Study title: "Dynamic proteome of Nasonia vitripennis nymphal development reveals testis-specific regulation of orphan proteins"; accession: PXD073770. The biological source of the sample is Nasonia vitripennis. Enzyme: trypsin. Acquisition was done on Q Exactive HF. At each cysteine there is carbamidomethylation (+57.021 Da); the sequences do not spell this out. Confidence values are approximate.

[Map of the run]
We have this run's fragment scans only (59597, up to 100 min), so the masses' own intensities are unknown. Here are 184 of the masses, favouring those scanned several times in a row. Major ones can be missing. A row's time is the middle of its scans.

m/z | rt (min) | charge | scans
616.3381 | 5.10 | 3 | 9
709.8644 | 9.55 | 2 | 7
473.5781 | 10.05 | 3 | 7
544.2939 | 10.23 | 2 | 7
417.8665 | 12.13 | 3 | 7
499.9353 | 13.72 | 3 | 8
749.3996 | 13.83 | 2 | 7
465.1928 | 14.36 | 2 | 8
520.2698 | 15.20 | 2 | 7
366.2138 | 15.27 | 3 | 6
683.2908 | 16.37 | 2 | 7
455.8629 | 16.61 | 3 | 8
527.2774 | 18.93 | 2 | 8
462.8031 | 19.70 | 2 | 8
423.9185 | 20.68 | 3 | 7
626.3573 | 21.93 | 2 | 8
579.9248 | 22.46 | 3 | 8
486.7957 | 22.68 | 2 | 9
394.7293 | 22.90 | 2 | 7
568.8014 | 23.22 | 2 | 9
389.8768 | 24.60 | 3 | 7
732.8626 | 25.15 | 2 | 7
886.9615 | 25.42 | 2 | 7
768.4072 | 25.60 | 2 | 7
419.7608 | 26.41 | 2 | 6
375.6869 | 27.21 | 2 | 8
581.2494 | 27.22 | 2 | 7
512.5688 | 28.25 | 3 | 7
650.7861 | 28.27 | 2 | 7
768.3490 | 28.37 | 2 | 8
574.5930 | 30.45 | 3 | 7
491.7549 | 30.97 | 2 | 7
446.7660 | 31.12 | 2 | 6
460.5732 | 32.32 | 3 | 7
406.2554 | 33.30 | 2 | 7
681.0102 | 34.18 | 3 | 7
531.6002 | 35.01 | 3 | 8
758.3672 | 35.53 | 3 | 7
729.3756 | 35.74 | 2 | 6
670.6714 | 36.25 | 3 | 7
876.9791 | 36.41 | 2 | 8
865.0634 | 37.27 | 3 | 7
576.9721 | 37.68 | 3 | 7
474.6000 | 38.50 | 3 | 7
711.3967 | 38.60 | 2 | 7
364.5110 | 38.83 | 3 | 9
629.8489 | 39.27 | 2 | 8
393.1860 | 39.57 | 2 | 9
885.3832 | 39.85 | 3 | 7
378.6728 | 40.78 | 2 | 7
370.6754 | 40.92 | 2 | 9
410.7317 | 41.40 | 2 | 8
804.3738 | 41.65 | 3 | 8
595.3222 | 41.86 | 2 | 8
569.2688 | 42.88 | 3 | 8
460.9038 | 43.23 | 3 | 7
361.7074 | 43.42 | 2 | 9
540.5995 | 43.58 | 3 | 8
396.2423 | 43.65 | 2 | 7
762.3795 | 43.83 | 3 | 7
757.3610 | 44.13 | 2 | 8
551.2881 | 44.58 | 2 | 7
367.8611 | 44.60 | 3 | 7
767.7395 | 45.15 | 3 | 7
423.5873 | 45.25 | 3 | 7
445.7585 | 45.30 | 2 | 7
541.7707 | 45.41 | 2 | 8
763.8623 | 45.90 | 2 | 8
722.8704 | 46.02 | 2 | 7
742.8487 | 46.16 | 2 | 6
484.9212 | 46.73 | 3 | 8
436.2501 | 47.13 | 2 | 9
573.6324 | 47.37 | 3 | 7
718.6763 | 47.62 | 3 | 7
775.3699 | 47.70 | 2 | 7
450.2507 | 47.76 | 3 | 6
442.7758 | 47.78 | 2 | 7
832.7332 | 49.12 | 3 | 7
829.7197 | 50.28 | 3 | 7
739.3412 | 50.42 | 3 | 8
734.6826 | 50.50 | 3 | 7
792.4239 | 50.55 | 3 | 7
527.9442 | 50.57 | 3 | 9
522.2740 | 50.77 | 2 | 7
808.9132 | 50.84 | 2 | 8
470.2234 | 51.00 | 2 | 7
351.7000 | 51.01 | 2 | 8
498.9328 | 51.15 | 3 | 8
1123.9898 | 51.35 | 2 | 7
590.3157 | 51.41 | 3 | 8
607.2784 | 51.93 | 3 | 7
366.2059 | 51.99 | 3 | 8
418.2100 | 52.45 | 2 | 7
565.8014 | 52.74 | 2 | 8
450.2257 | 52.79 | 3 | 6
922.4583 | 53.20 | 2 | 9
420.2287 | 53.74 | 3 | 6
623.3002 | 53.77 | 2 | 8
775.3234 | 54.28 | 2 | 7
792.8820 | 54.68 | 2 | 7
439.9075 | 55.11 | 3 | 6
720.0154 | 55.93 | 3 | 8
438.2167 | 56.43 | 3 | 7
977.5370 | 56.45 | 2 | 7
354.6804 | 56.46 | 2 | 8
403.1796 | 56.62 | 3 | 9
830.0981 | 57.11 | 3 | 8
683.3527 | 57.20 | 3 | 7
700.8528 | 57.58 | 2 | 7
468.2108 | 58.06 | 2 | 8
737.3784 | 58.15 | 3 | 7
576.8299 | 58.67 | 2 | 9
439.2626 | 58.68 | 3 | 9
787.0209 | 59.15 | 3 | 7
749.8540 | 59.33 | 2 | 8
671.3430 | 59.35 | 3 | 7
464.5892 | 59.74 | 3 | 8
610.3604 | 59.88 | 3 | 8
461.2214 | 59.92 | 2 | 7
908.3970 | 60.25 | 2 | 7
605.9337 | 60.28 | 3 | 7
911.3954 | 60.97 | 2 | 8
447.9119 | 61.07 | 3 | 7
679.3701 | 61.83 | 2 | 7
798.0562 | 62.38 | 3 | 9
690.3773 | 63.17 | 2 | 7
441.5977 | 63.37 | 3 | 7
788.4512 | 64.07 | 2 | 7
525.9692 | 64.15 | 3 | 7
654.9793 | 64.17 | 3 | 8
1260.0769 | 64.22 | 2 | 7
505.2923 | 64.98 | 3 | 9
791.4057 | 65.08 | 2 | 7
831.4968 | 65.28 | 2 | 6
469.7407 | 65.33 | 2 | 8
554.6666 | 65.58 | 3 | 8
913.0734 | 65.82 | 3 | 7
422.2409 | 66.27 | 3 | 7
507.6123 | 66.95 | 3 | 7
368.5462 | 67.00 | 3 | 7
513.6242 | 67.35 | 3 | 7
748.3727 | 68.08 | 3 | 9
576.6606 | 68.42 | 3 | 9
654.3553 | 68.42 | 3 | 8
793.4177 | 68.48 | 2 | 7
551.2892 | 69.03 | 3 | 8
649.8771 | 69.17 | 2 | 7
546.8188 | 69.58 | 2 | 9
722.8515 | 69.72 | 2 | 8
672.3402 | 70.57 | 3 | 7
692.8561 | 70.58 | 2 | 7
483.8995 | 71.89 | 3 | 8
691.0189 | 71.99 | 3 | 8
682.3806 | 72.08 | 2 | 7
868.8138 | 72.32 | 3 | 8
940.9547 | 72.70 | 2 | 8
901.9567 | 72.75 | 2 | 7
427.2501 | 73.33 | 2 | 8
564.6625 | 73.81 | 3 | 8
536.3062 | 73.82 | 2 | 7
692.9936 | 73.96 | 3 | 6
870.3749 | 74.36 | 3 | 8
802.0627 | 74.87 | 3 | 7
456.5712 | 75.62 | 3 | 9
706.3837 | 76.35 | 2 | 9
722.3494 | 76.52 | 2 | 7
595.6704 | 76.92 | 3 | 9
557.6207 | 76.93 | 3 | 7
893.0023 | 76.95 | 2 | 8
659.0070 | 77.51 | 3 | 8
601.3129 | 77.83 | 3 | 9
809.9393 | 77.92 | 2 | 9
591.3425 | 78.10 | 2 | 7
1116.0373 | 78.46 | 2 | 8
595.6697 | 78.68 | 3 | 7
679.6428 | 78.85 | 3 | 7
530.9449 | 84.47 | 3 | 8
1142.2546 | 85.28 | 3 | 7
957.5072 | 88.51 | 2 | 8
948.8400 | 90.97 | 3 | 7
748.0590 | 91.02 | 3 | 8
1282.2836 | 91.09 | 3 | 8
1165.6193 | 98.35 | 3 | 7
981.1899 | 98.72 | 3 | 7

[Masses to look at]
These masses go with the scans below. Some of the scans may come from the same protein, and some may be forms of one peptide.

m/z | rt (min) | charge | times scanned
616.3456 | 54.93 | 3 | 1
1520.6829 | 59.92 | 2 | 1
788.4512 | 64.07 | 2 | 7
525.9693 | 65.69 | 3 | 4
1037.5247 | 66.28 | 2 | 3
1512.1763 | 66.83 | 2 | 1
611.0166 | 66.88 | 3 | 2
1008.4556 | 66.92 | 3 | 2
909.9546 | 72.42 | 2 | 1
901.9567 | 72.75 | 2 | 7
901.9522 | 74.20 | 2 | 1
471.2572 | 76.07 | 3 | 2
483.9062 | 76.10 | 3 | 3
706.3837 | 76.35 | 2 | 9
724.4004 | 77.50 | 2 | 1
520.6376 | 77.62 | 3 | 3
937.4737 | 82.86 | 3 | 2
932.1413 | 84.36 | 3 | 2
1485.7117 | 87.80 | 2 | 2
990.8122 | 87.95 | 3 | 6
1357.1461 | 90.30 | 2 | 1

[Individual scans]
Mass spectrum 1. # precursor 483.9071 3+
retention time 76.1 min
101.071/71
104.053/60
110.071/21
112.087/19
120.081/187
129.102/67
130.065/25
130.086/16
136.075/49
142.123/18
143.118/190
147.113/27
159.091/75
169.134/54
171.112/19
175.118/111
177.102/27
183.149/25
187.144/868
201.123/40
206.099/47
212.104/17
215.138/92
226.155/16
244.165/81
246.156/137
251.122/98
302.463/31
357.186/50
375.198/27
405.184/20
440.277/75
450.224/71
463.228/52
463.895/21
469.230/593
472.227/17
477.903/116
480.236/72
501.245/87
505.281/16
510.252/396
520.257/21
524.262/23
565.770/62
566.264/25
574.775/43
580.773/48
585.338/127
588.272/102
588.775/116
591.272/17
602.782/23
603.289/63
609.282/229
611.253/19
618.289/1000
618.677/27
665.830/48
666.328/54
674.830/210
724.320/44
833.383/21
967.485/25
Marked peaks: none made
First choice: no confident match

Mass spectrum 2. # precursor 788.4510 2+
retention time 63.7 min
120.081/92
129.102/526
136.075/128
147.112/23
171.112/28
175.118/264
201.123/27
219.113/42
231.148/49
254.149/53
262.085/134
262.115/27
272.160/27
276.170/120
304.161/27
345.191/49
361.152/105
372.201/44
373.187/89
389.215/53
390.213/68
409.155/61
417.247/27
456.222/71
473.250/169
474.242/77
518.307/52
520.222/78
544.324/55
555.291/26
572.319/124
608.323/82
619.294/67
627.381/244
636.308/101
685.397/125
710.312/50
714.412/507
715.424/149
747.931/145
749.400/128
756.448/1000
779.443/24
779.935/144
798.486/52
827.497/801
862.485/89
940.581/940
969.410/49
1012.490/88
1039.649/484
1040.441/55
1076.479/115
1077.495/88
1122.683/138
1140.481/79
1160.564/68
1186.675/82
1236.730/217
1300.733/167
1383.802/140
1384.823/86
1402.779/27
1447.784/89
Marked peaks:
175.12 y1 +R
304.16 y2 +E
417.25 y3 +L
627.38 y5 +PI
714.41 y6 +S
827.50 y7 +I
940.58 y8 +I
1039.65 y9 +V
1186.68 y10 +M[Oxidation]
1300.73 y11 +N
1447.78 y12 +F
276.17 b2 +KF
390.21 b3 +N
749.40 b6 +M[Oxidation]VI
862.49 b7 +I
1122.68 y10-CH4SO
1236.73 y11-CH4SO
1383.80 y12-CH4SO
372.20 b3-H2O
373.19 b3-NH3
473.25 b4-CH4SO
520.22 b4-NH3
572.32 b5-CH4SO
619.29 b5-NH3
685.40 b6-CH4SO
798.49 b7-CH4SO
756.45 precursor-CH4SO++
779.44 precursor-H2O++
779.94 precursor-NH3++
201.12 int(IS)
262.09 int(NM[Oxidation])
361.15 int(NM[Oxidation]V)
409.16 int(FNM[Oxidation])
120.08 immonium F
First choice: KFNM[Oxidation]VIISPILER
Probability correct: 0.99
Source protein: Beta-ureidopropionase (100114526, A0A7M7G229)

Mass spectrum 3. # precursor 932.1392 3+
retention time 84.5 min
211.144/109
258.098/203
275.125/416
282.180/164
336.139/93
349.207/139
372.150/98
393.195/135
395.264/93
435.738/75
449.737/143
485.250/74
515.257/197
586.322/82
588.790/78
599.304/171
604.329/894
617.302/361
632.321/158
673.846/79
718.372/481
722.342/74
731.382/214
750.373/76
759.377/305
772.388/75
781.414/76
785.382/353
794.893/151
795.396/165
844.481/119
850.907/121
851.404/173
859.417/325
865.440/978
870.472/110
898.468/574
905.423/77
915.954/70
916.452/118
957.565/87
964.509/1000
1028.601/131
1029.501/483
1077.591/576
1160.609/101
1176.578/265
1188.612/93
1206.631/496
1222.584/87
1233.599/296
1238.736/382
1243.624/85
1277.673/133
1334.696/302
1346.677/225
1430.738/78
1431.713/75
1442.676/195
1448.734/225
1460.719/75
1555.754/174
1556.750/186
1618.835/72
Marked peaks:
349.21 y3 +TTK
604.33 y6 +PSA
718.37 y7 +N
865.44 y8 +F
964.51 y9 +V
1077.59 y10 +I
1206.63 y11 +E
1277.67 y12 +A
1334.70 y13 +G
1448.73 y14 +N
781.41 y15++ +L
1618.84 y16 +G
275.13 b2 +HH
599.30 b5 +PLN
785.38 b6 +W
393.20 b6++
898.47 b7 +I
449.74 b7++
1029.50 b8 +M
515.26 b8++
1176.58 b9 +F
588.79 b9++
1233.60 b10 +G
617.30 b10++
1346.68 b11 +L
673.85 b11++
1460.72 b12 +N
759.38 b13++ +G
794.89 b14++ +A
859.42 b15++ +E
915.95 b16++ +I
586.32 y6-H2O
1431.71 y14-NH3
750.37 b13-H2O++
850.91 b15-NH3++
870.47 a7
211.14 int(PL)
336.14 int(MFG)
372.15 int(NGAE)
795.40 b14++ iso1
851.40 b15-NH3++ iso1
916.45 b16++ iso1
First choice: HHPLNWIMFGLNGAEIVFNPSATTK
Probability correct: 0.99
Source protein: Beta-ureidopropionase (100114526, A0A7M7G229)

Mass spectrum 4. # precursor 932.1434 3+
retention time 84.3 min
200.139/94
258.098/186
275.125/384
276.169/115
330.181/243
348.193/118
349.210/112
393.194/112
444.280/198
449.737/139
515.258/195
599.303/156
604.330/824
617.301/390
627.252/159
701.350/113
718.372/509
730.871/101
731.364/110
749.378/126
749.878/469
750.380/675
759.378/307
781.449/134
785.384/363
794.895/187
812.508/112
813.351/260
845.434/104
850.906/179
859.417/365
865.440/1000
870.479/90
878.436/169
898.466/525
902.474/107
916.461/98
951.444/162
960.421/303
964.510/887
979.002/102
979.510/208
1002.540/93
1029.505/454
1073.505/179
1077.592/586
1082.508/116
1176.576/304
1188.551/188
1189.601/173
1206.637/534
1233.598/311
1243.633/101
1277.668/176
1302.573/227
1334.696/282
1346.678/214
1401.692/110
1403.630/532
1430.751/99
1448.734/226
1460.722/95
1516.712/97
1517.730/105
Same precursor as scan 3 and at about the same time. The peaks in common include scan 3's y7, y8, y9, y10, y11, y12, y13 and y14.
Marked peaks:
349.21 y3 +TTK
604.33 y6 +PSA
718.37 y7 +N
865.44 y8 +F
964.51 y9 +V
1077.59 y10 +I
1206.64 y11 +E
1277.67 y12 +A
1334.70 y13 +G
1448.73 y14 +N
275.13 b2 +HH
599.30 b5 +PLN
785.38 b6 +W
393.19 b6++
898.47 b7 +I
449.74 b7++
1029.51 b8 +M
515.26 b8++
1176.58 b9 +F
1233.60 b10 +G
617.30 b10++
1346.68 b11 +L
1460.72 b12 +N
730.87 b12++
759.38 b13++ +G
794.90 b14++ +A
859.42 b15++ +E
701.35 y7-NH3
1189.60 y11-NH3
850.91 b15-NH3++
First choice: HHPLNWIMFGLNGAEIVFNPSATTK
Probability correct: 0.99
Source protein: Beta-ureidopropionase (100114526, A0A7M7G229)

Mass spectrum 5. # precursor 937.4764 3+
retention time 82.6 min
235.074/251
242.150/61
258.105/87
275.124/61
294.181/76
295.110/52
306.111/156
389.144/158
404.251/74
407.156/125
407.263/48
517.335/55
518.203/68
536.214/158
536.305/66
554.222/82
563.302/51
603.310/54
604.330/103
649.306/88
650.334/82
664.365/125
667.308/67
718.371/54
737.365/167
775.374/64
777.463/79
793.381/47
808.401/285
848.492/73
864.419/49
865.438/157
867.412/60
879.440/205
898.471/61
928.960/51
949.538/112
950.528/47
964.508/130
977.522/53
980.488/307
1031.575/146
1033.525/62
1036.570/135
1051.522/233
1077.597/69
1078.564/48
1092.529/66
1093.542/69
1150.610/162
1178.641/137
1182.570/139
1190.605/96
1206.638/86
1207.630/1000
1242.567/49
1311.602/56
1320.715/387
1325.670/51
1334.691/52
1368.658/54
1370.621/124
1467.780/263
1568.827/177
Against scan 4, the neutral mass is about 16.00 Da heavier. Shared peaks include scan 4's b7, y6, y7, y8, y9, y10, y11 and y13. Moved by the same mass, divided by the ion's charge: that scan's b15++ to 867.41.
Marked peaks:
604.33 y6
718.37 y7 +N
865.44 y8 +F
964.51 y9 +V
1077.60 y10 +I
1206.64 y11 +E
1334.69 y13 +GA
275.12 b2 +HH
898.47 b7
867.41 b15++
First choice: HHPLNWIM[Oxidation]FGLNGAEIVFNPSATTK
Probability correct: 0.90
Source protein: Beta-ureidopropionase (100114526, A0A7M7G229)
Probably co-isolated: EKLCYVALDFEQEMATAASSSSLEK/3 at m/z 936.44, with y5 563.30, y6 650.33, y7 737.37, y8 808.40, y9 879.44, y10 980.49, y11 1051.52, y12 1182.57, y13 1311.60

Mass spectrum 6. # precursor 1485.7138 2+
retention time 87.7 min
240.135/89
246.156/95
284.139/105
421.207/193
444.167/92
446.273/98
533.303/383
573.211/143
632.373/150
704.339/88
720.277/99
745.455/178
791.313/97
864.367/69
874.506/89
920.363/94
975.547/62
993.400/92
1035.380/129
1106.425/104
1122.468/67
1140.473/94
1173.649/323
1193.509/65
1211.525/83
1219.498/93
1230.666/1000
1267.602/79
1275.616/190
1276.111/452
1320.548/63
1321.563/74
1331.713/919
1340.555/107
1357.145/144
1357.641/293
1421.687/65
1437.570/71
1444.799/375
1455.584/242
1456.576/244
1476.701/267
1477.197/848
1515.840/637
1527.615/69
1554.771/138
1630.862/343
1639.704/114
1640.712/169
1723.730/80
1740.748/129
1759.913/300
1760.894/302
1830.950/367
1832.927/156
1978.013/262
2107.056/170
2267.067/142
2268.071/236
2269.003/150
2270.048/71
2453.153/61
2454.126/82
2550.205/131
Marked peaks:
246.16 y2 +AR
446.27 y4 +SL
533.30 y5 +S
632.37 y6 +V
745.46 y7 +L
874.51 y8 +E
975.55 y9 +T
1173.65 y11 +PT
1230.67 y12 +G
1331.71 y13 +T
1444.80 y14 +L
1515.84 y15 +A
1630.86 y16 +D
1759.91 y17 +E
1830.95 y18 +A
1978.01 y19 +F
2107.06 y20 +E
2267.07 y21 +C
2453.15 y22 +W
2550.21 y23 +P
1275.62 y23++
1357.15 y24++ +Y
421.21 b3 +EKY
704.34 b5 +PW
864.37 b6 +C
993.40 b7 +E
1140.47 b8 +F
1211.53 b9 +A
1340.56 b10 +E
1455.58 b11 +D
1639.70 b13 +AL
1740.75 b14 +T
240.14 b2-H2O
1122.47 b8-H2O
1193.51 b9-H2O
1437.57 b11-H2O
1723.73 b14-NH3
1476.70 precursor-H2O++
1477.20 precursor-NH3++
284.14 int(PW)
444.17 int(PWC)
573.21 int(PWCE)
720.28 int(PWCEF)
791.31 int(PWCEFA)
1276.11 y23++ iso1
1357.64 y24++ iso1
1456.58 b11 iso1
1640.71 b13 iso1
2268.07 y21 iso1
First choice: EKYPWCEFAEDALTGPTTELVSSLAR
Probability correct: 0.99
Source protein: Beta-ureidopropionase (100114526, A0A7M7G229)

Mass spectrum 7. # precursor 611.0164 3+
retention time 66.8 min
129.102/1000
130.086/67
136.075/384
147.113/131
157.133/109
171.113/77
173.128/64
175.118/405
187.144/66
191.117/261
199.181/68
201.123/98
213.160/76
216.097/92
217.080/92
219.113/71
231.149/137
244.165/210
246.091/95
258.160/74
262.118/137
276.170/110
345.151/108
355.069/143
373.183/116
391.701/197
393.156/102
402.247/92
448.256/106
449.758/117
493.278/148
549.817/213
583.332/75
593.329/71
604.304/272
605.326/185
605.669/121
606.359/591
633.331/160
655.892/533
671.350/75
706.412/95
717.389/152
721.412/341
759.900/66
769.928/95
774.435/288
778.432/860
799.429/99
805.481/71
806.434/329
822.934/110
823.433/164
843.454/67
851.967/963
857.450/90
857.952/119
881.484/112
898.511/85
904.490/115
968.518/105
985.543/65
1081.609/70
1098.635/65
Marked peaks:
175.12 y1 +R
898.51 y7
449.76 y7++
985.54 y8 +S
493.28 y8++
1098.64 y9 +I
549.82 y9++
606.36 y10++ +I
655.89 y11++ +V
721.41 y12++ +M
778.43 y13++ +N
851.97 y14++ +F
276.17 b2 +KF
671.35 y5-NH3
881.48 y7-NH3
968.52 y8-NH3
1081.61 y9-NH3
769.93 y13-NH3++
843.45 y14-NH3++
258.16 b2-H2O
373.18 b3-NH3
173.13 int(IS-CO)
201.12 int(IS)
213.16 int(VI)
246.09 int(NM)
262.12 int(FN)
393.16 int(FNM)
First choice: KFNMVIISPILERDR
Probability correct: 0.99
Source protein: Beta-ureidopropionase (100114526, A0A7M7G229)

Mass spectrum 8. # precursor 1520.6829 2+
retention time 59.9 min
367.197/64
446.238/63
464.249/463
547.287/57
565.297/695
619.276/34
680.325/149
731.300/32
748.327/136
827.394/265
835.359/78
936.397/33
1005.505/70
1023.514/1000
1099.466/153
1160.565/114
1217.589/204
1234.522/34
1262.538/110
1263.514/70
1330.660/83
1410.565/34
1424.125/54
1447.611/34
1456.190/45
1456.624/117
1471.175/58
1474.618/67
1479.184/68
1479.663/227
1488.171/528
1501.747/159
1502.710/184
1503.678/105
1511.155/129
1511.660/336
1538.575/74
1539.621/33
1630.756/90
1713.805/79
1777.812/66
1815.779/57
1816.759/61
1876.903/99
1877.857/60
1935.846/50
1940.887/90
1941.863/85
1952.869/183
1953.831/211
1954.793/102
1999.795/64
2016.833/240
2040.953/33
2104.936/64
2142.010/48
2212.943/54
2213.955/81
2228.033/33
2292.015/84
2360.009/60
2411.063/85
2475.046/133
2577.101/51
Marked peaks:
367.20 y3 +YGK
464.25 y4 +P
565.30 y5 +T
680.33 y6 +D
827.39 y7 +F
1023.51 y9 +PV
1160.57 y10 +H
1217.59 y11 +G
1330.66 y12 +L
1501.75 y14 +GN
1630.76 y15 +E
1777.81 y16 +M[Oxidation]
1940.89 y17 +Y
2292.02 y20 +STY
619.28 b5
748.33 b6 +E
835.36 b7 +S
936.40 b8 +T
1099.47 b9 +Y
1262.54 b10 +Y
2016.83 b17
2212.94 b19 +PV
2360.01 b20 +F
2475.05 b21 +D
446.24 y4-H2O
547.29 y5-H2O
1005.51 y9-H2O
2228.03 y20-CH4SO
1447.61 y25-NH3++
731.30 b6-NH3
1815.78 b16-CH4SO
1999.80 b17-NH3
2411.06 b21-CH4SO
1488.17 precursor-CH4SO++
1511.16 precursor-H2O++
1511.66 precursor-NH3++
2213.96 b19 iso1
First choice: KNDFNESTYYM[Oxidation]EGNLGHPVFDTPYGK picked at isotope +1
Probability correct: 0.99
Source protein: Beta-ureidopropionase (100114526, A0A7M7G229)

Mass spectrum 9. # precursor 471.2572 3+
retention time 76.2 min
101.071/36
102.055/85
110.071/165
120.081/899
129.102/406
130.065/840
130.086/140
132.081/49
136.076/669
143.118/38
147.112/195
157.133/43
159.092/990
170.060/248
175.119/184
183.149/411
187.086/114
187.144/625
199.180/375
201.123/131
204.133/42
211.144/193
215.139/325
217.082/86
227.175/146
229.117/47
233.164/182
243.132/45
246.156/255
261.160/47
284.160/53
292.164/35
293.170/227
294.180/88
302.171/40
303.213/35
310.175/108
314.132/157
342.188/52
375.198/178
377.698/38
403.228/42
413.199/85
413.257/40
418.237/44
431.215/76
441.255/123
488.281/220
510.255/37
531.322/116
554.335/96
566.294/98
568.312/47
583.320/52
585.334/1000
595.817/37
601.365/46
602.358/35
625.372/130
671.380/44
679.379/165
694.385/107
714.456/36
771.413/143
Marked peaks:
175.12 y1 +R
246.16 y2 +A
375.20 y3 +E
488.28 y4 +I
585.33 y5 +P
293.17 y5++
771.41 y6 +W
215.14 b2 +TL
302.17 b3 +S
431.22 b4 +E
568.31 y5-NH3
377.70 y6-NH3++
284.16 b3-H2O
413.20 b4-H2O
510.26 b5-H2O
187.14 a2
314.13 int(SEP)
102.06 immonium E
159.09 immonium W
First choice: TLSEPIWPIEAR
Probability correct: 0.99
Source protein: Beta-ureidopropionase (100114526, A0A7M7G229)

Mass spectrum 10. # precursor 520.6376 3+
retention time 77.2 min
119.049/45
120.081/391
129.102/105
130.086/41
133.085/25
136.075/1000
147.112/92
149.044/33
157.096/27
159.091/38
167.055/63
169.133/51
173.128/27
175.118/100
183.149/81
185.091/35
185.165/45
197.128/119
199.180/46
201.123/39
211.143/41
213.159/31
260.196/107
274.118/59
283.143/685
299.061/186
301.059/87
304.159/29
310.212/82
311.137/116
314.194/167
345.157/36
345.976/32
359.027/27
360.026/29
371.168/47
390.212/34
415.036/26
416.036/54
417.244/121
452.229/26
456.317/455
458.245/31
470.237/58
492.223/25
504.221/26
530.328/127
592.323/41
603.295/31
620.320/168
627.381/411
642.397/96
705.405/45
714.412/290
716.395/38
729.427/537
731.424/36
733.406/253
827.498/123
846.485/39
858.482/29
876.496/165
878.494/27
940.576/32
Against scan 2, this peptide measures about 16.00 Da lighter. The peaks in common include scan 2's b3, y1, y2, y3, y5, y6, y7 and y8. Shifted by that mass: that scan's b6 to 733.41, b7 to 846.49.
Marked peaks:
175.12 y1 +R
304.16 y2 +E
417.24 y3 +L
530.33 y4 +I
627.38 y5 +P
314.19 y5++
714.41 y6 +S
827.50 y7 +I
940.58 y8 +I
390.21 b3 +KFN
620.32 b5 +MV
733.41 b6 +I
846.49 b7 +I
504.22 b4-NH3
603.30 b5-NH3
592.32 a5
705.41 a6
345.16 int(NMV)
458.25 int(NMVI)
492.22 int(FNMV)
120.08 immonium F
First choice: KFNMVIISPILER
Probability correct: 0.99
Source protein: Beta-ureidopropionase (100114526, A0A7M7G229)

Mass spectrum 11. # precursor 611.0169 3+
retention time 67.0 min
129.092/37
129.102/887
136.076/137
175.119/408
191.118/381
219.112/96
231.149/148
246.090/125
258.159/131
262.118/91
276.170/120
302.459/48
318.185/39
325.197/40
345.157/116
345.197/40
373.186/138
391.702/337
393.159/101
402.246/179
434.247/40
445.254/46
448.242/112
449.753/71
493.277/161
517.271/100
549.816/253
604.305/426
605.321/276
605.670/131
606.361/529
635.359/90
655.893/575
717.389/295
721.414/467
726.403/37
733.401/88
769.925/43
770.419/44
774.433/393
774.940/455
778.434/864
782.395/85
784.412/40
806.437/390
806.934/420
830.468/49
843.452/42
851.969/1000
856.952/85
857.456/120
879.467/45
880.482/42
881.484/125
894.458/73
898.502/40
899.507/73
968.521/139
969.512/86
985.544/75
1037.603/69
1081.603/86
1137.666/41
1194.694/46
Same precursor as scan 7 and at about the same time. Shared peaks include that scan's y8, y8++, y9++, y10++, y11++, y12++, y13++ and y14++.
Marked peaks:
175.12 y1 +R
898.50 y7
449.75 y7++
985.54 y8 +S
493.28 y8++
549.82 y9++ +I
606.36 y10++ +I
655.89 y11++ +V
721.41 y12++ +M
778.43 y13++ +N
851.97 y14++ +F
276.17 b2 +KF
733.40 b6
881.48 y7-NH3
968.52 y8-NH3
1081.60 y9-NH3
1194.69 y10-NH3
769.93 y13-NH3++
843.45 y14-NH3++
258.16 b2-H2O
373.19 b3-NH3
246.09 int(NM)
262.12 int(FN)
345.16 int(NMV)
393.16 int(FNM)
First choice: KFNMVIISPILERDR
Probability correct: 0.90
Source protein: Beta-ureidopropionase (100114526, A0A7M7G229)
Probably co-isolated: AFPARPVNM[Oxidation]LLSDINR/3 at m/z 610.66, with b2 219.11, y3 402.25, y4 517.27, y5 604.31, y6 717.39, y7 830.47

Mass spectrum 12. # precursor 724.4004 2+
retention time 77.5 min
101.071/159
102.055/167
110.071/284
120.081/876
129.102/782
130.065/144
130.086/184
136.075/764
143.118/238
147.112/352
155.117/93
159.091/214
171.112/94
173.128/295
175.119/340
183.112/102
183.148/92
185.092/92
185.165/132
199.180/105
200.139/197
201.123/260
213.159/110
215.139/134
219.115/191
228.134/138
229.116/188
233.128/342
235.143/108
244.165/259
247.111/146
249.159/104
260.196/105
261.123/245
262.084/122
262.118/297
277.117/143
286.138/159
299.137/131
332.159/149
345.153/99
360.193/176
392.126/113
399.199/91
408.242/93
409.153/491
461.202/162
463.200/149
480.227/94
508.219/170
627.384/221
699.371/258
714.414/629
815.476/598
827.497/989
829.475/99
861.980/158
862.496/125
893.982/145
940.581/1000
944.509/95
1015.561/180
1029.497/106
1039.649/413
Against scan 2, this peptide measures about 128.10 Da lighter. The peaks in common include scan 2's y1, y5, y6, y7, y8 and y9. Shifted by that mass: that scan's b3 to 262.12 (b2 here).
Marked peaks:
175.12 y1 +R
627.38 y5
714.41 y6 +S
827.50 y7 +I
940.58 y8 +I
1039.65 y9 +V
262.12 b2 +FN
409.15 b3 +M[Oxidation]
508.22 b4 +V
345.15 b3-CH4SO
392.13 b3-NH3
480.23 a4
360.19 int(M[Oxidation]VI)
102.06 immonium E
120.08 immonium F
First choice: FNM[Oxidation]VIISPILER
Probability correct: 0.99
Source protein: Beta-ureidopropionase (100114526, A0A7M7G229)

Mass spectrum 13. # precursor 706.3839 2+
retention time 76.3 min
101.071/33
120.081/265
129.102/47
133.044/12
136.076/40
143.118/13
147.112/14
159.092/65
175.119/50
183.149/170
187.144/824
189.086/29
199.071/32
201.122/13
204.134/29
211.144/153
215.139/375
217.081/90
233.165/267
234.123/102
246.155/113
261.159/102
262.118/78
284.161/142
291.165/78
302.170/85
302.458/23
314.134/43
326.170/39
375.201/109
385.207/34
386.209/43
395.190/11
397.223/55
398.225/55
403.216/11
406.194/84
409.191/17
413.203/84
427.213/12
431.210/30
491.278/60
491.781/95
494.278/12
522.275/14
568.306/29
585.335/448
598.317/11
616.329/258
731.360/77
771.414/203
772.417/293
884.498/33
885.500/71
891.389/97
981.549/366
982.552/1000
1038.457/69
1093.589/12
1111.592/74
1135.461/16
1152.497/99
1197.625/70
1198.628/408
The same neutral mass as scan 9, at another charge and at about the same time. Recurring here: that scan's b2, b3, b4, y1, y2, y3, y5 and y6.
Marked peaks:
175.12 y1 +R
246.16 y2 +A
375.20 y3 +E
585.34 y5 +PI
771.41 y6 +W
386.21 y6++
884.50 y7 +I
981.55 y8 +P
491.28 y8++
1197.63 y10 +SE
215.14 b2 +TL
302.17 b3 +S
431.21 b4 +E
568.31 y5-NH3
284.16 b3-H2O
413.20 b4-H2O
187.14 a2
403.22 a4
183.15 int(PI-CO)
189.09 int(SE-CO)
199.07 int(SE-H2O)
201.12 int(LS)
211.14 int(PI)
217.08 int(SE)
314.13 int(SEP)
397.22 int(PIW)
494.28 int(PIWP)
159.09 immonium W
First choice: TLSEPIWPIEAR
Probability correct: 0.99
Source protein: Beta-ureidopropionase (100114526, A0A7M7G229)
Probably co-isolated: LFNFCDPIDSGK/2 at m/z 706.83, with y1 147.11, y2 204.13, b2 261.16, y3 291.17, y4 406.19, y6 616.33, y7 731.36, y8 891.39, y9 1038.46, y10 1152.50

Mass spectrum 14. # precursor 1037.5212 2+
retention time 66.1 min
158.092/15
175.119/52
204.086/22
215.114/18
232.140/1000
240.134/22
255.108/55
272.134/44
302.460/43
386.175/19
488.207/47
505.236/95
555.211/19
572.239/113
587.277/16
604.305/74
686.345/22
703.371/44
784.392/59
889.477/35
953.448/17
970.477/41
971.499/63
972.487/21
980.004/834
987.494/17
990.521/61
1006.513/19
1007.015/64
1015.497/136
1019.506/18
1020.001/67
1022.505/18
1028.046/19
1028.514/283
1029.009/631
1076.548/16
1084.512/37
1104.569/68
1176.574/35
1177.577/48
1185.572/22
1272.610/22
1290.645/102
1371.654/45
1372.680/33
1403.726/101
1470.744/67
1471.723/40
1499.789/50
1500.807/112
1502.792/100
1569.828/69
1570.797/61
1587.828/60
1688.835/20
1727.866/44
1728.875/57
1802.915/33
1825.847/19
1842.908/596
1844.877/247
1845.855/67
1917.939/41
Marked peaks:
175.12 y1 +R
232.14 y2 +G
505.24 y5 +GTD
604.31 y6 +V
703.37 y7 +V
889.48 y9 +SV
990.52 y10 +T
1104.57 y11 +N
1290.65 y12 +W
1403.73 y13 +L
1502.79 y14 +V
1688.84 y16 +GE
1802.92 y17 +N
980.00 y18++ +R
272.13 b2 +DR
386.18 b3 +N
572.24 b5 +GE
784.39 b7 +VL
970.48 b8 +W
1084.51 b9 +N
1185.57 b10 +T
1272.61 b11 +S
1371.65 b12 +V
686.35 b12++
1470.74 b13 +V
1569.83 b14 +V
1727.87 b16 +GT
1842.91 b17 +D
158.09 y1-NH3
215.11 y2-NH3
488.21 y5-NH3
587.28 y6-NH3
971.50 y18-NH3++
255.11 b2-NH3
555.21 b5-NH3
953.45 b8-NH3
1825.85 b17-NH3
1028.51 precursor-H2O++
1029.01 precursor-NH3++
1728.88 b16 iso1
First choice: DRNGEVLWNTSVVVGTDGR
Probability correct: 0.99
Source protein: Beta-ureidopropionase (100114526, A0A7M7G229)

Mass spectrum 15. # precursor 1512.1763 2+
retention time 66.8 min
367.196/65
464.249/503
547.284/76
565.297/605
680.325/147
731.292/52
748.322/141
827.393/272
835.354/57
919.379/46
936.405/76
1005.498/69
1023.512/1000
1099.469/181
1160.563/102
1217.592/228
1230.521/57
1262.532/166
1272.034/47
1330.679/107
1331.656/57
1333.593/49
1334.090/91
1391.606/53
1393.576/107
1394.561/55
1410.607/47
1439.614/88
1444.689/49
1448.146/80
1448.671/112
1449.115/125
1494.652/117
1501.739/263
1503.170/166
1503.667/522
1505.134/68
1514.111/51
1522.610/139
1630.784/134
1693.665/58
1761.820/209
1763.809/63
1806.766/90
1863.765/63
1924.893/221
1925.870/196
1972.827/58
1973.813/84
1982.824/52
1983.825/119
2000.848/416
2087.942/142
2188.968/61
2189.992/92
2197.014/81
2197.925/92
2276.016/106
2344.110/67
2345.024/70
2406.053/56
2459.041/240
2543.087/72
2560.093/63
Marked peaks:
367.20 y3 +YGK
464.25 y4 +P
565.30 y5 +T
680.33 y6 +D
827.39 y7 +F
1023.51 y9 +PV
1160.56 y10 +H
1217.59 y11 +G
1330.68 y12 +L
1501.74 y14 +GN
1630.78 y15 +E
1761.82 y16 +M
1924.89 y17 +Y
2087.94 y18 +Y
2188.97 y19 +T
2276.02 y20 +S
1333.59 y23++ +FNE
1448.15 y25++ +ND
748.32 b6
835.35 b7 +S
936.41 b8 +T
1099.47 b9 +Y
1262.53 b10 +Y
1393.58 b11 +M
1522.61 b12 +E
1693.67 b14 +GN
1806.77 b15 +L
1863.77 b16 +G
2000.85 b17 +H
2459.04 b21
2560.09 b22 +T
1410.61 b24++ +PY
547.28 y5-H2O
1005.50 y9-H2O
1439.61 y25-NH3++
731.29 b6-NH3
919.38 b8-NH3
1982.82 b17-H2O
1983.83 b17-NH3
2543.09 b22-NH3
1272.03 b22-NH3++
1503.17 precursor-H2O++
1503.67 precursor-NH3++
1334.09 y23++ iso1
First choice: KNDFNESTYYMEGNLGHPVFDTPYGK
Probability correct: 0.99
Source protein: Beta-ureidopropionase (100114526, A0A7M7G229)

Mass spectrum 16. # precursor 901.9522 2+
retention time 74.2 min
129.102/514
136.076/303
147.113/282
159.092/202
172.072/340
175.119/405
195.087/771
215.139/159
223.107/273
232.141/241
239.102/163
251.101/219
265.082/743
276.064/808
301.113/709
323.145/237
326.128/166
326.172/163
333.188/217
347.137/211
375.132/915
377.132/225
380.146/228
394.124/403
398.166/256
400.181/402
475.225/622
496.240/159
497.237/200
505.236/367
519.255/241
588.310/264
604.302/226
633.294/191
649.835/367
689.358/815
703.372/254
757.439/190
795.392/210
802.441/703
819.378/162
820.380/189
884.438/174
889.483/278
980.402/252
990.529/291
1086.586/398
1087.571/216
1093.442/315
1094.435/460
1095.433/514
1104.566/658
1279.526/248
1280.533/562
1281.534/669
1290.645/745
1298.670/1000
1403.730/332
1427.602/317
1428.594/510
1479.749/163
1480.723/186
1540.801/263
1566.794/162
Relative to scan 14, this peptide measures about 271.14 Da lighter. Recurring here: that scan's y5, y6, y7, y9, y10, y11, y12 and y13. Moved by the same mass: scan 14's b14 to 1298.67 (b12 here).
Marked peaks:
175.12 y1 +R
232.14 y2 +G
505.24 y5 +GTD
604.30 y6 +V
703.37 y7 +V
802.44 y8 +V
889.48 y9 +S
990.53 y10 +T
1104.57 y11 +N
1290.65 y12 +W
1403.73 y13 +L
172.07 b2 +NG
301.11 b3 +E
400.18 b4 +V
1298.67 b12
496.24 b5-NH3
159.09 immonium W
First choice: NGEVLWNTSVVVGTDGR
Probability correct: 0.99
Source protein: Beta-ureidopropionase (100114526, A0A7M7G229)
Probably co-isolated: CDVFWNCWNGEASR/2 at m/z 900.86, with b2 276.06, y3 333.19, b3 375.13, y5 519.26, y6 633.29, y7 819.38, y9 1093.44, y10 1279.53

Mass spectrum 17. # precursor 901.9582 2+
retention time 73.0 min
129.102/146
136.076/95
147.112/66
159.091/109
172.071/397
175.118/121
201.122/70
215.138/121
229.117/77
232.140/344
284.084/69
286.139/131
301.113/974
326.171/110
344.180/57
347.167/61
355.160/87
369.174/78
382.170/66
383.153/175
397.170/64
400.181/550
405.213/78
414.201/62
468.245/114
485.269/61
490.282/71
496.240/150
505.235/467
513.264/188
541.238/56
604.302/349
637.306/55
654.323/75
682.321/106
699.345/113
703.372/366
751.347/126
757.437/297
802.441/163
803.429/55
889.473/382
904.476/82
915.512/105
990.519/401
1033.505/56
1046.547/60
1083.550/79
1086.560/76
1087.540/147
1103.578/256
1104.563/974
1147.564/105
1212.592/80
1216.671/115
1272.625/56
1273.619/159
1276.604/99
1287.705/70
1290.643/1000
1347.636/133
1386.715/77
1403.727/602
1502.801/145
The same precursor as scan 16. The peaks in common include scan 16's y6, y7, y8, y9, y10, y11, y12 and y13.
Marked peaks:
175.12 y1 +R
232.14 y2 +G
347.17 y3 +D
505.24 y5 +GT
604.30 y6 +V
703.37 y7 +V
802.44 y8 +V
889.47 y9 +S
990.52 y10 +T
1104.56 y11 +N
1290.64 y12 +W
1403.73 y13 +L
1502.80 y14 +V
172.07 b2 +NG
301.11 b3 +E
400.18 b4 +V
513.26 b5 +L
699.35 b6 +W
1086.56 y11-H2O
1087.54 y11-NH3
1272.63 y12-H2O
1273.62 y12-NH3
637.31 y12-NH3++
284.08 b3-NH3
382.17 b4-H2O
383.15 b4-NH3
496.24 b5-NH3
682.32 b6-NH3
485.27 a5
201.12 int(EV-CO)
229.12 int(EV)
286.14 int(GEV)
159.09 immonium W
First choice: NGEVLWNTSVVVGTDGR
Probability correct: 0.99
Source protein: Beta-ureidopropionase (100114526, A0A7M7G229)

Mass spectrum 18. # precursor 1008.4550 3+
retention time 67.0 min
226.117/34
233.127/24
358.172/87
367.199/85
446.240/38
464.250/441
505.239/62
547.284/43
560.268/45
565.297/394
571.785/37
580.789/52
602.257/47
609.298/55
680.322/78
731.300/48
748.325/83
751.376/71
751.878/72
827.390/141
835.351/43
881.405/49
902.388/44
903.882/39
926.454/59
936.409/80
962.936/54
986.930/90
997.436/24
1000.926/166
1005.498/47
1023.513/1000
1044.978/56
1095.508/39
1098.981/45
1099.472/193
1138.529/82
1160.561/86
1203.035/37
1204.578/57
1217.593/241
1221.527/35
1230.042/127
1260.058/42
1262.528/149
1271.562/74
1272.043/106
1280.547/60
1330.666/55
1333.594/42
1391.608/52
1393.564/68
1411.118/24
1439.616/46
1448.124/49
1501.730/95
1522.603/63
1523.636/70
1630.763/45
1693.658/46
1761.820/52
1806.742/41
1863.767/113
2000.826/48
The same neutral mass as scan 15, at another charge and at about the same time. Recurring here: that scan's y10, y11, y12, y14, y15, y16, y23++ and y25++.
Marked peaks:
367.20 y3 +YGK
464.25 y4 +P
565.30 y5 +T
680.32 y6 +D
827.39 y7 +F
926.45 y8 +V
1023.51 y9 +P
1160.56 y10 +H
580.79 y10++
1217.59 y11 +G
609.30 y11++
1330.67 y12 +L
1501.73 y14 +GN
751.38 y14++
1630.76 y15 +E
1761.82 y16 +M
881.41 y16++
962.94 y17++ +Y
1138.53 y20++ +STY
1203.04 y21++ +E
1260.06 y22++ +N
1333.59 y23++ +F
1448.12 y25++ +ND
358.17 b3 +KND
505.24 b4 +F
748.33 b6 +NE
835.35 b7 +S
936.41 b8 +T
1099.47 b9 +Y
1262.53 b10 +Y
1393.56 b11 +M
1522.60 b12 +E
1693.66 b14 +GN
1806.74 b15 +L
903.88 b15++
1863.77 b16 +G
2000.83 b17 +H
1000.93 b17++
1098.98 b19++ +PV
1230.04 b21++ +FD
1280.55 b22++ +T
446.24 y4-H2O
547.28 y5-H2O
1005.50 y9-H2O
571.79 y10-H2O++
1439.62 y25-NH3++
226.12 b2-NH3
602.26 b5-NH3
731.30 b6-NH3
1221.53 b21-NH3++
1271.56 b22-H2O++
1272.04 b22-NH3++
560.27 int(PVFDT)
751.88 y14++ iso1
First choice: KNDFNESTYYMEGNLGHPVFDTPYGK
Probability correct: 0.99
Source protein: Beta-ureidopropionase (100114526, A0A7M7G229)

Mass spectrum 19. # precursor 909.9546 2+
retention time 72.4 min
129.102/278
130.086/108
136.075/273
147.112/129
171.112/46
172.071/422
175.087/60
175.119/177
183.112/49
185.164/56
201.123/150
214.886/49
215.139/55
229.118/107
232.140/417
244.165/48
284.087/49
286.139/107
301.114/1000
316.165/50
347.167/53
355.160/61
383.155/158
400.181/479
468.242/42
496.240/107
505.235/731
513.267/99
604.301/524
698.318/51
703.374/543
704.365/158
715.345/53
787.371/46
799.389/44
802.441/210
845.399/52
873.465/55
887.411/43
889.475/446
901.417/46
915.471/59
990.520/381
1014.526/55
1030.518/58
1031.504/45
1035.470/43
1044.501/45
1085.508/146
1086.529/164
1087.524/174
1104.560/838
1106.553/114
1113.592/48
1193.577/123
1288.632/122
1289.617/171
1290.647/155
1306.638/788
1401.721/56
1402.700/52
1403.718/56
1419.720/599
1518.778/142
Compared with scan 17, the neutral mass is about 15.99 Da heavier. Recurring here: that scan's y3, y5, y6, y7, y8, y9, y10 and y11. Shifted by that mass: that scan's b6 to 715.35, y12 to 1306.64, y13 to 1419.72, y14 to 1518.78.
Marked peaks:
175.12 y1 +R
232.14 y2 +G
347.17 y3 +D
505.24 y5 +GT
604.30 y6 +V
703.37 y7 +V
802.44 y8 +V
889.48 y9 +S
990.52 y10 +T
1104.56 y11 +N
1306.64 y12 +W[Oxidation]
1419.72 y13 +L
1518.78 y14 +V
172.07 b2 +NG
301.11 b3 +E
400.18 b4 +V
513.27 b5 +L
715.35 b6 +W[Oxidation]
1288.63 y12-H2O
1289.62 y12-NH3
1401.72 y13-H2O
1402.70 y13-NH3
284.09 b3-NH3
383.16 b4-NH3
496.24 b5-NH3
698.32 b6-NH3
201.12 int(EV-CO)
229.12 int(EV)
286.14 int(GEV)
316.17 int(LW[Oxidation])
First choice: NGEVLW[Oxidation]NTSVVVGTDGR
Probability correct: 0.90
Source protein: Beta-ureidopropionase (100114526, A0A7M7G229)

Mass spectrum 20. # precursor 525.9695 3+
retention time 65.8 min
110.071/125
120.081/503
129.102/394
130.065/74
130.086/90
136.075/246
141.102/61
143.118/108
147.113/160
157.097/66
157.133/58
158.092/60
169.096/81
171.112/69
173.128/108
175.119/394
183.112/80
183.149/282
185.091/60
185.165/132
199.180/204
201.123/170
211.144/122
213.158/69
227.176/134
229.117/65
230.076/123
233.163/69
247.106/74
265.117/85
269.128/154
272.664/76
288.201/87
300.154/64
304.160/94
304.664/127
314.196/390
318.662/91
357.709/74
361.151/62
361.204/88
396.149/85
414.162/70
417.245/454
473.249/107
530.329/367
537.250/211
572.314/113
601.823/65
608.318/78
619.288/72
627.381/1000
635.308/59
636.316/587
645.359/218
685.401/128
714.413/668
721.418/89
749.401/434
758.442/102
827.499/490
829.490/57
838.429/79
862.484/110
The same neutral mass as scan 2, in a different charge state, but 2 min later. The peaks in common include scan 2's b6, b7, y1, y2, y3, y5, y6 and y7.
Marked peaks:
175.12 y1 +R
304.16 y2 +E
417.25 y3 +L
530.33 y4 +I
627.38 y5 +P
314.20 y5++
714.41 y6 +S
357.71 y6++
827.50 y7 +I
537.25 b4
269.13 b4++
636.32 b5 +V
318.66 b5++
749.40 b6 +I
862.48 b7 +I
158.09 y1-NH3
473.25 b4-CH4SO
572.31 b5-CH4SO
619.29 b5-NH3
685.40 b6-CH4SO
608.32 a5
157.10 int(SP-CO)
173.13 int(IS-CO)
183.11 int(IS-H2O)
183.15 int(PI-CO)
185.09 int(SP)
185.17 int(VI-CO)
199.18 int(II-CO)
201.12 int(IS)
211.14 int(PI)
213.16 int(VI)
227.18 int(II)
361.15 int(NM[Oxidation]V)
120.08 immonium F
First choice: KFNM[Oxidation]VIISPILER
Probability correct: 0.99
Source protein: Beta-ureidopropionase (100114526, A0A7M7G229)

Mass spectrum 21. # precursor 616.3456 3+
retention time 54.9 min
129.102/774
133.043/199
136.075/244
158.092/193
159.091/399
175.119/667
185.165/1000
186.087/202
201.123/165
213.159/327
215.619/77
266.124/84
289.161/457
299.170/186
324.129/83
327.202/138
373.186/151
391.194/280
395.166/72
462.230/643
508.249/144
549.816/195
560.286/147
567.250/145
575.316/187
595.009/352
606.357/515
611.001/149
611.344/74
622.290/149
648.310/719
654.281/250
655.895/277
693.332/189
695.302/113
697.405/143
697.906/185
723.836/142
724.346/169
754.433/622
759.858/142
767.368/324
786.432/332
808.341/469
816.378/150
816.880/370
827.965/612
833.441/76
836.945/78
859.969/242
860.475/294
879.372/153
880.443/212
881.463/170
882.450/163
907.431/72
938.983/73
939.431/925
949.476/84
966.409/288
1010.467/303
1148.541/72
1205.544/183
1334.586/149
Compared with scan 11, the neutral mass is about 15.99 Da heavier. Recurring here: that scan's y1, y9++, y10++ and y11++. Moved by the same mass, divided by the ion's charge: scan 11's y13++ to 786.43, y14++ to 859.97.
Marked peaks:
175.12 y1 +R
549.82 y9++
606.36 y10++ +I
655.90 y11++ +V
786.43 y13++ +NM[Oxidation]
859.97 y14++ +F
158.09 y1-NH3
754.43 y13-CH4SO++
827.97 y14-CH4SO++
373.19 b3-NH3
595.01 precursor-CH4SO+++
860.48 y14++ iso1
First choice: KFNM[Oxidation]VIISPILERDR
Probability correct: 0.90
Source protein: Beta-ureidopropionase (100114526, A0A7M7G229)
Probably co-isolated: VLNAIEGHAPFQYDNR/3 at m/z 615.31, with b2 213.16, y2 289.16, b3 327.20, y4 567.25, y7 939.43, y8 1010.47

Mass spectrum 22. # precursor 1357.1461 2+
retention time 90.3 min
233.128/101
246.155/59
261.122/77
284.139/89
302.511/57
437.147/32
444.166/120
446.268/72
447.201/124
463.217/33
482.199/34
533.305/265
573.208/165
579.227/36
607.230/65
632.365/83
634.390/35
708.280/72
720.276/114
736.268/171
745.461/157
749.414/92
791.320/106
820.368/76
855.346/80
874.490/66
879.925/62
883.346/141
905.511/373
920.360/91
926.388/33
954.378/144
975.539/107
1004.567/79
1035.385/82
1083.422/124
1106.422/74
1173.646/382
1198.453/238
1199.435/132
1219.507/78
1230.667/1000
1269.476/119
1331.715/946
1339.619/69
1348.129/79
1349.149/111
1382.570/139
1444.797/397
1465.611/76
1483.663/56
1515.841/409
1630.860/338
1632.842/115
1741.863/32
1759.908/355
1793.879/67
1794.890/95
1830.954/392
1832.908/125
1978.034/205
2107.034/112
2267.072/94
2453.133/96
Against scan 6, this peptide measures about 257.14 Da lighter. The peaks in common include that scan's y15, y16, y17, y18, y19, y20, y21 and y22. Moved by the same mass: that scan's b5 to 447.20 (b3 here), b6 to 607.23 (b4 here), b7 to 736.27 (b5 here), b8 to 883.35 (b6 here), b9 to 954.38 (b7 here).
Marked peaks:
246.16 y2 +AR
446.27 y4 +SL
533.31 y5 +S
632.37 y6 +V
745.46 y7 +L
874.49 y8 +E
975.54 y9 +T
1173.65 y11 +PT
1230.67 y12 +G
1331.72 y13 +T
1444.80 y14 +L
1515.84 y15 +A
1630.86 y16 +D
1759.91 y17 +E
1830.95 y18 +A
1978.03 y19 +F
2107.03 y20 +E
2267.07 y21 +C
2453.13 y22 +W
261.12 b2 +YP
447.20 b3 +W
607.23 b4 +C
736.27 b5 +E
883.35 b6 +F
954.38 b7 +A
1083.42 b8 +E
1198.45 b9 +D
1269.48 b10 +A
1382.57 b11 +L
749.41 y15-H2O++
1741.86 y17-H2O
1465.61 b12-H2O
233.13 a2
708.28 a5
855.35 a6
926.39 a7
1348.13 precursor-H2O++
284.14 int(PW)
437.15 int(CEF)
444.17 int(PWC)
573.21 int(PWCE)
720.28 int(PWCEF)
791.32 int(PWCEFA)
First choice: YPWCEFAEDALTGPTTELVSSLAR
Probability correct: 0.99
Source protein: Beta-ureidopropionase (100114526, A0A7M7G229)

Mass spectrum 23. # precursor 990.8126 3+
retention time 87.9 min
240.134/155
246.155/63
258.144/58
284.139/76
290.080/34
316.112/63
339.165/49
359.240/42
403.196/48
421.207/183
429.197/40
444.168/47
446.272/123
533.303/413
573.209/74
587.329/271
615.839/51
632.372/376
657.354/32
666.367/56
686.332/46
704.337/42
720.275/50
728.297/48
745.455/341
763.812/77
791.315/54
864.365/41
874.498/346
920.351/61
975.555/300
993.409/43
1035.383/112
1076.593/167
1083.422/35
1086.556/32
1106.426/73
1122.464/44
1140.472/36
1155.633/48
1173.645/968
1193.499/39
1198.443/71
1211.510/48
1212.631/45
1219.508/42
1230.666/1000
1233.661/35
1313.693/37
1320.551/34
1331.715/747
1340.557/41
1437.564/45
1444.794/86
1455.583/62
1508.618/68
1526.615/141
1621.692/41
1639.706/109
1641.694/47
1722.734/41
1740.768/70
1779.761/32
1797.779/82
Same neutral mass as scan 6, in a different charge state and at about the same time. Shared peaks include that scan's y6, y7, y8, y9, y11, y12, y13 and y14.
Marked peaks:
246.16 y2 +AR
359.24 y3 +L
446.27 y4 +S
533.30 y5 +S
632.37 y6 +V
745.46 y7 +L
874.50 y8 +E
975.56 y9 +T
1076.59 y10 +T
1173.65 y11 +P
587.33 y11++
1230.67 y12 +G
615.84 y12++
1331.72 y13 +T
666.37 y13++
1444.79 y14 +L
258.14 b2 +EK
421.21 b3 +Y
704.34 b5 +PW
864.37 b6 +C
993.41 b7 +E
1140.47 b8 +F
1211.51 b9 +A
1340.56 b10 +E
1455.58 b11 +D
728.30 b11++
1526.62 b12 +A
763.81 b12++
1639.71 b13 +L
1740.77 b14 +T
1797.78 b15 +G
1155.63 y11-H2O
1313.69 y13-H2O
657.35 y13-H2O++
240.13 b2-H2O
403.20 b3-H2O
686.33 b5-H2O
1122.46 b8-H2O
1193.50 b9-H2O
1437.56 b11-H2O
1508.62 b12-H2O
1621.69 b13-H2O
1722.73 b14-H2O
1779.76 b15-H2O
284.14 int(PW)
290.08 int(CE)
316.11 int(AED)
429.20 int(EDAL)
444.17 int(PWC)
573.21 int(PWCE)
720.28 int(PWCEF)
791.32 int(PWCEFA)
First choice: EKYPWCEFAEDALTGPTTELVSSLAR
Probability correct: 0.99
Source protein: Beta-ureidopropionase (100114526, A0A7M7G229)

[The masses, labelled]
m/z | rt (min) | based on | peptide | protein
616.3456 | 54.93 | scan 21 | KFNM[Oxidation]VIISPILERDR | Beta-ureidopropionase (A0A7M7G229)
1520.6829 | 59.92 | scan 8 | KNDFNESTYYM[Oxidation]EGNLGHPVFDTPYGK picked at isotope +1 | Beta-ureidopropionase (A0A7M7G229)
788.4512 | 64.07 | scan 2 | KFNM[Oxidation]VIISPILER | Beta-ureidopropionase (A0A7M7G229)
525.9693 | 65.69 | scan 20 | KFNM[Oxidation]VIISPILER | Beta-ureidopropionase (A0A7M7G229)
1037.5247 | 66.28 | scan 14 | DRNGEVLWNTSVVVGTDGR | Beta-ureidopropionase (A0A7M7G229)
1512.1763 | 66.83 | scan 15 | KNDFNESTYYMEGNLGHPVFDTPYGK | Beta-ureidopropionase (A0A7M7G229)
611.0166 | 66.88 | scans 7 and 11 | KFNMVIISPILERDR | Beta-ureidopropionase (A0A7M7G229)
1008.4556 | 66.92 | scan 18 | KNDFNESTYYMEGNLGHPVFDTPYGK | Beta-ureidopropionase (A0A7M7G229)
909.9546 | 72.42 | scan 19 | NGEVLW[Oxidation]NTSVVVGTDGR | Beta-ureidopropionase (A0A7M7G229)
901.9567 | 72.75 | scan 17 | NGEVLWNTSVVVGTDGR | Beta-ureidopropionase (A0A7M7G229)
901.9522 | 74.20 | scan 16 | NGEVLWNTSVVVGTDGR | Beta-ureidopropionase (A0A7M7G229)
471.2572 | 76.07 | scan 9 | TLSEPIWPIEAR | Beta-ureidopropionase (A0A7M7G229)
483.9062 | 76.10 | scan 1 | unknown | -
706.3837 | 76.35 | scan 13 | TLSEPIWPIEAR | Beta-ureidopropionase (A0A7M7G229)
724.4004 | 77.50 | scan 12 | FNM[Oxidation]VIISPILER | Beta-ureidopropionase (A0A7M7G229)
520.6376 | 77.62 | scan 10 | KFNMVIISPILER | Beta-ureidopropionase (A0A7M7G229)
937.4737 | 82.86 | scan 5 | HHPLNWIM[Oxidation]FGLNGAEIVFNPSATTK | Beta-ureidopropionase (A0A7M7G229)
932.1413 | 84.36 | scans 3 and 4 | HHPLNWIMFGLNGAEIVFNPSATTK | Beta-ureidopropionase (A0A7M7G229)
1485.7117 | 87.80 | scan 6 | EKYPWCEFAEDALTGPTTELVSSLAR | Beta-ureidopropionase (A0A7M7G229)
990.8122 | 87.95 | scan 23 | EKYPWCEFAEDALTGPTTELVSSLAR | Beta-ureidopropionase (A0A7M7G229)
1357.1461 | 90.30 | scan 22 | YPWCEFAEDALTGPTTELVSSLAR | Beta-ureidopropionase (A0A7M7G229)

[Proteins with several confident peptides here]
- Scans 2, 3, 4, 5, 6, 7, 8, 9, 10, 11, 12, 13, 14, 15, 16, 17, 18, 19, 20, 21, 22 and 23: 10 peptides of Beta-ureidopropionase (100114526, A0A7M7G229). These scans cover residues 136-193, 206-231 and 241-277 of its 388 residues.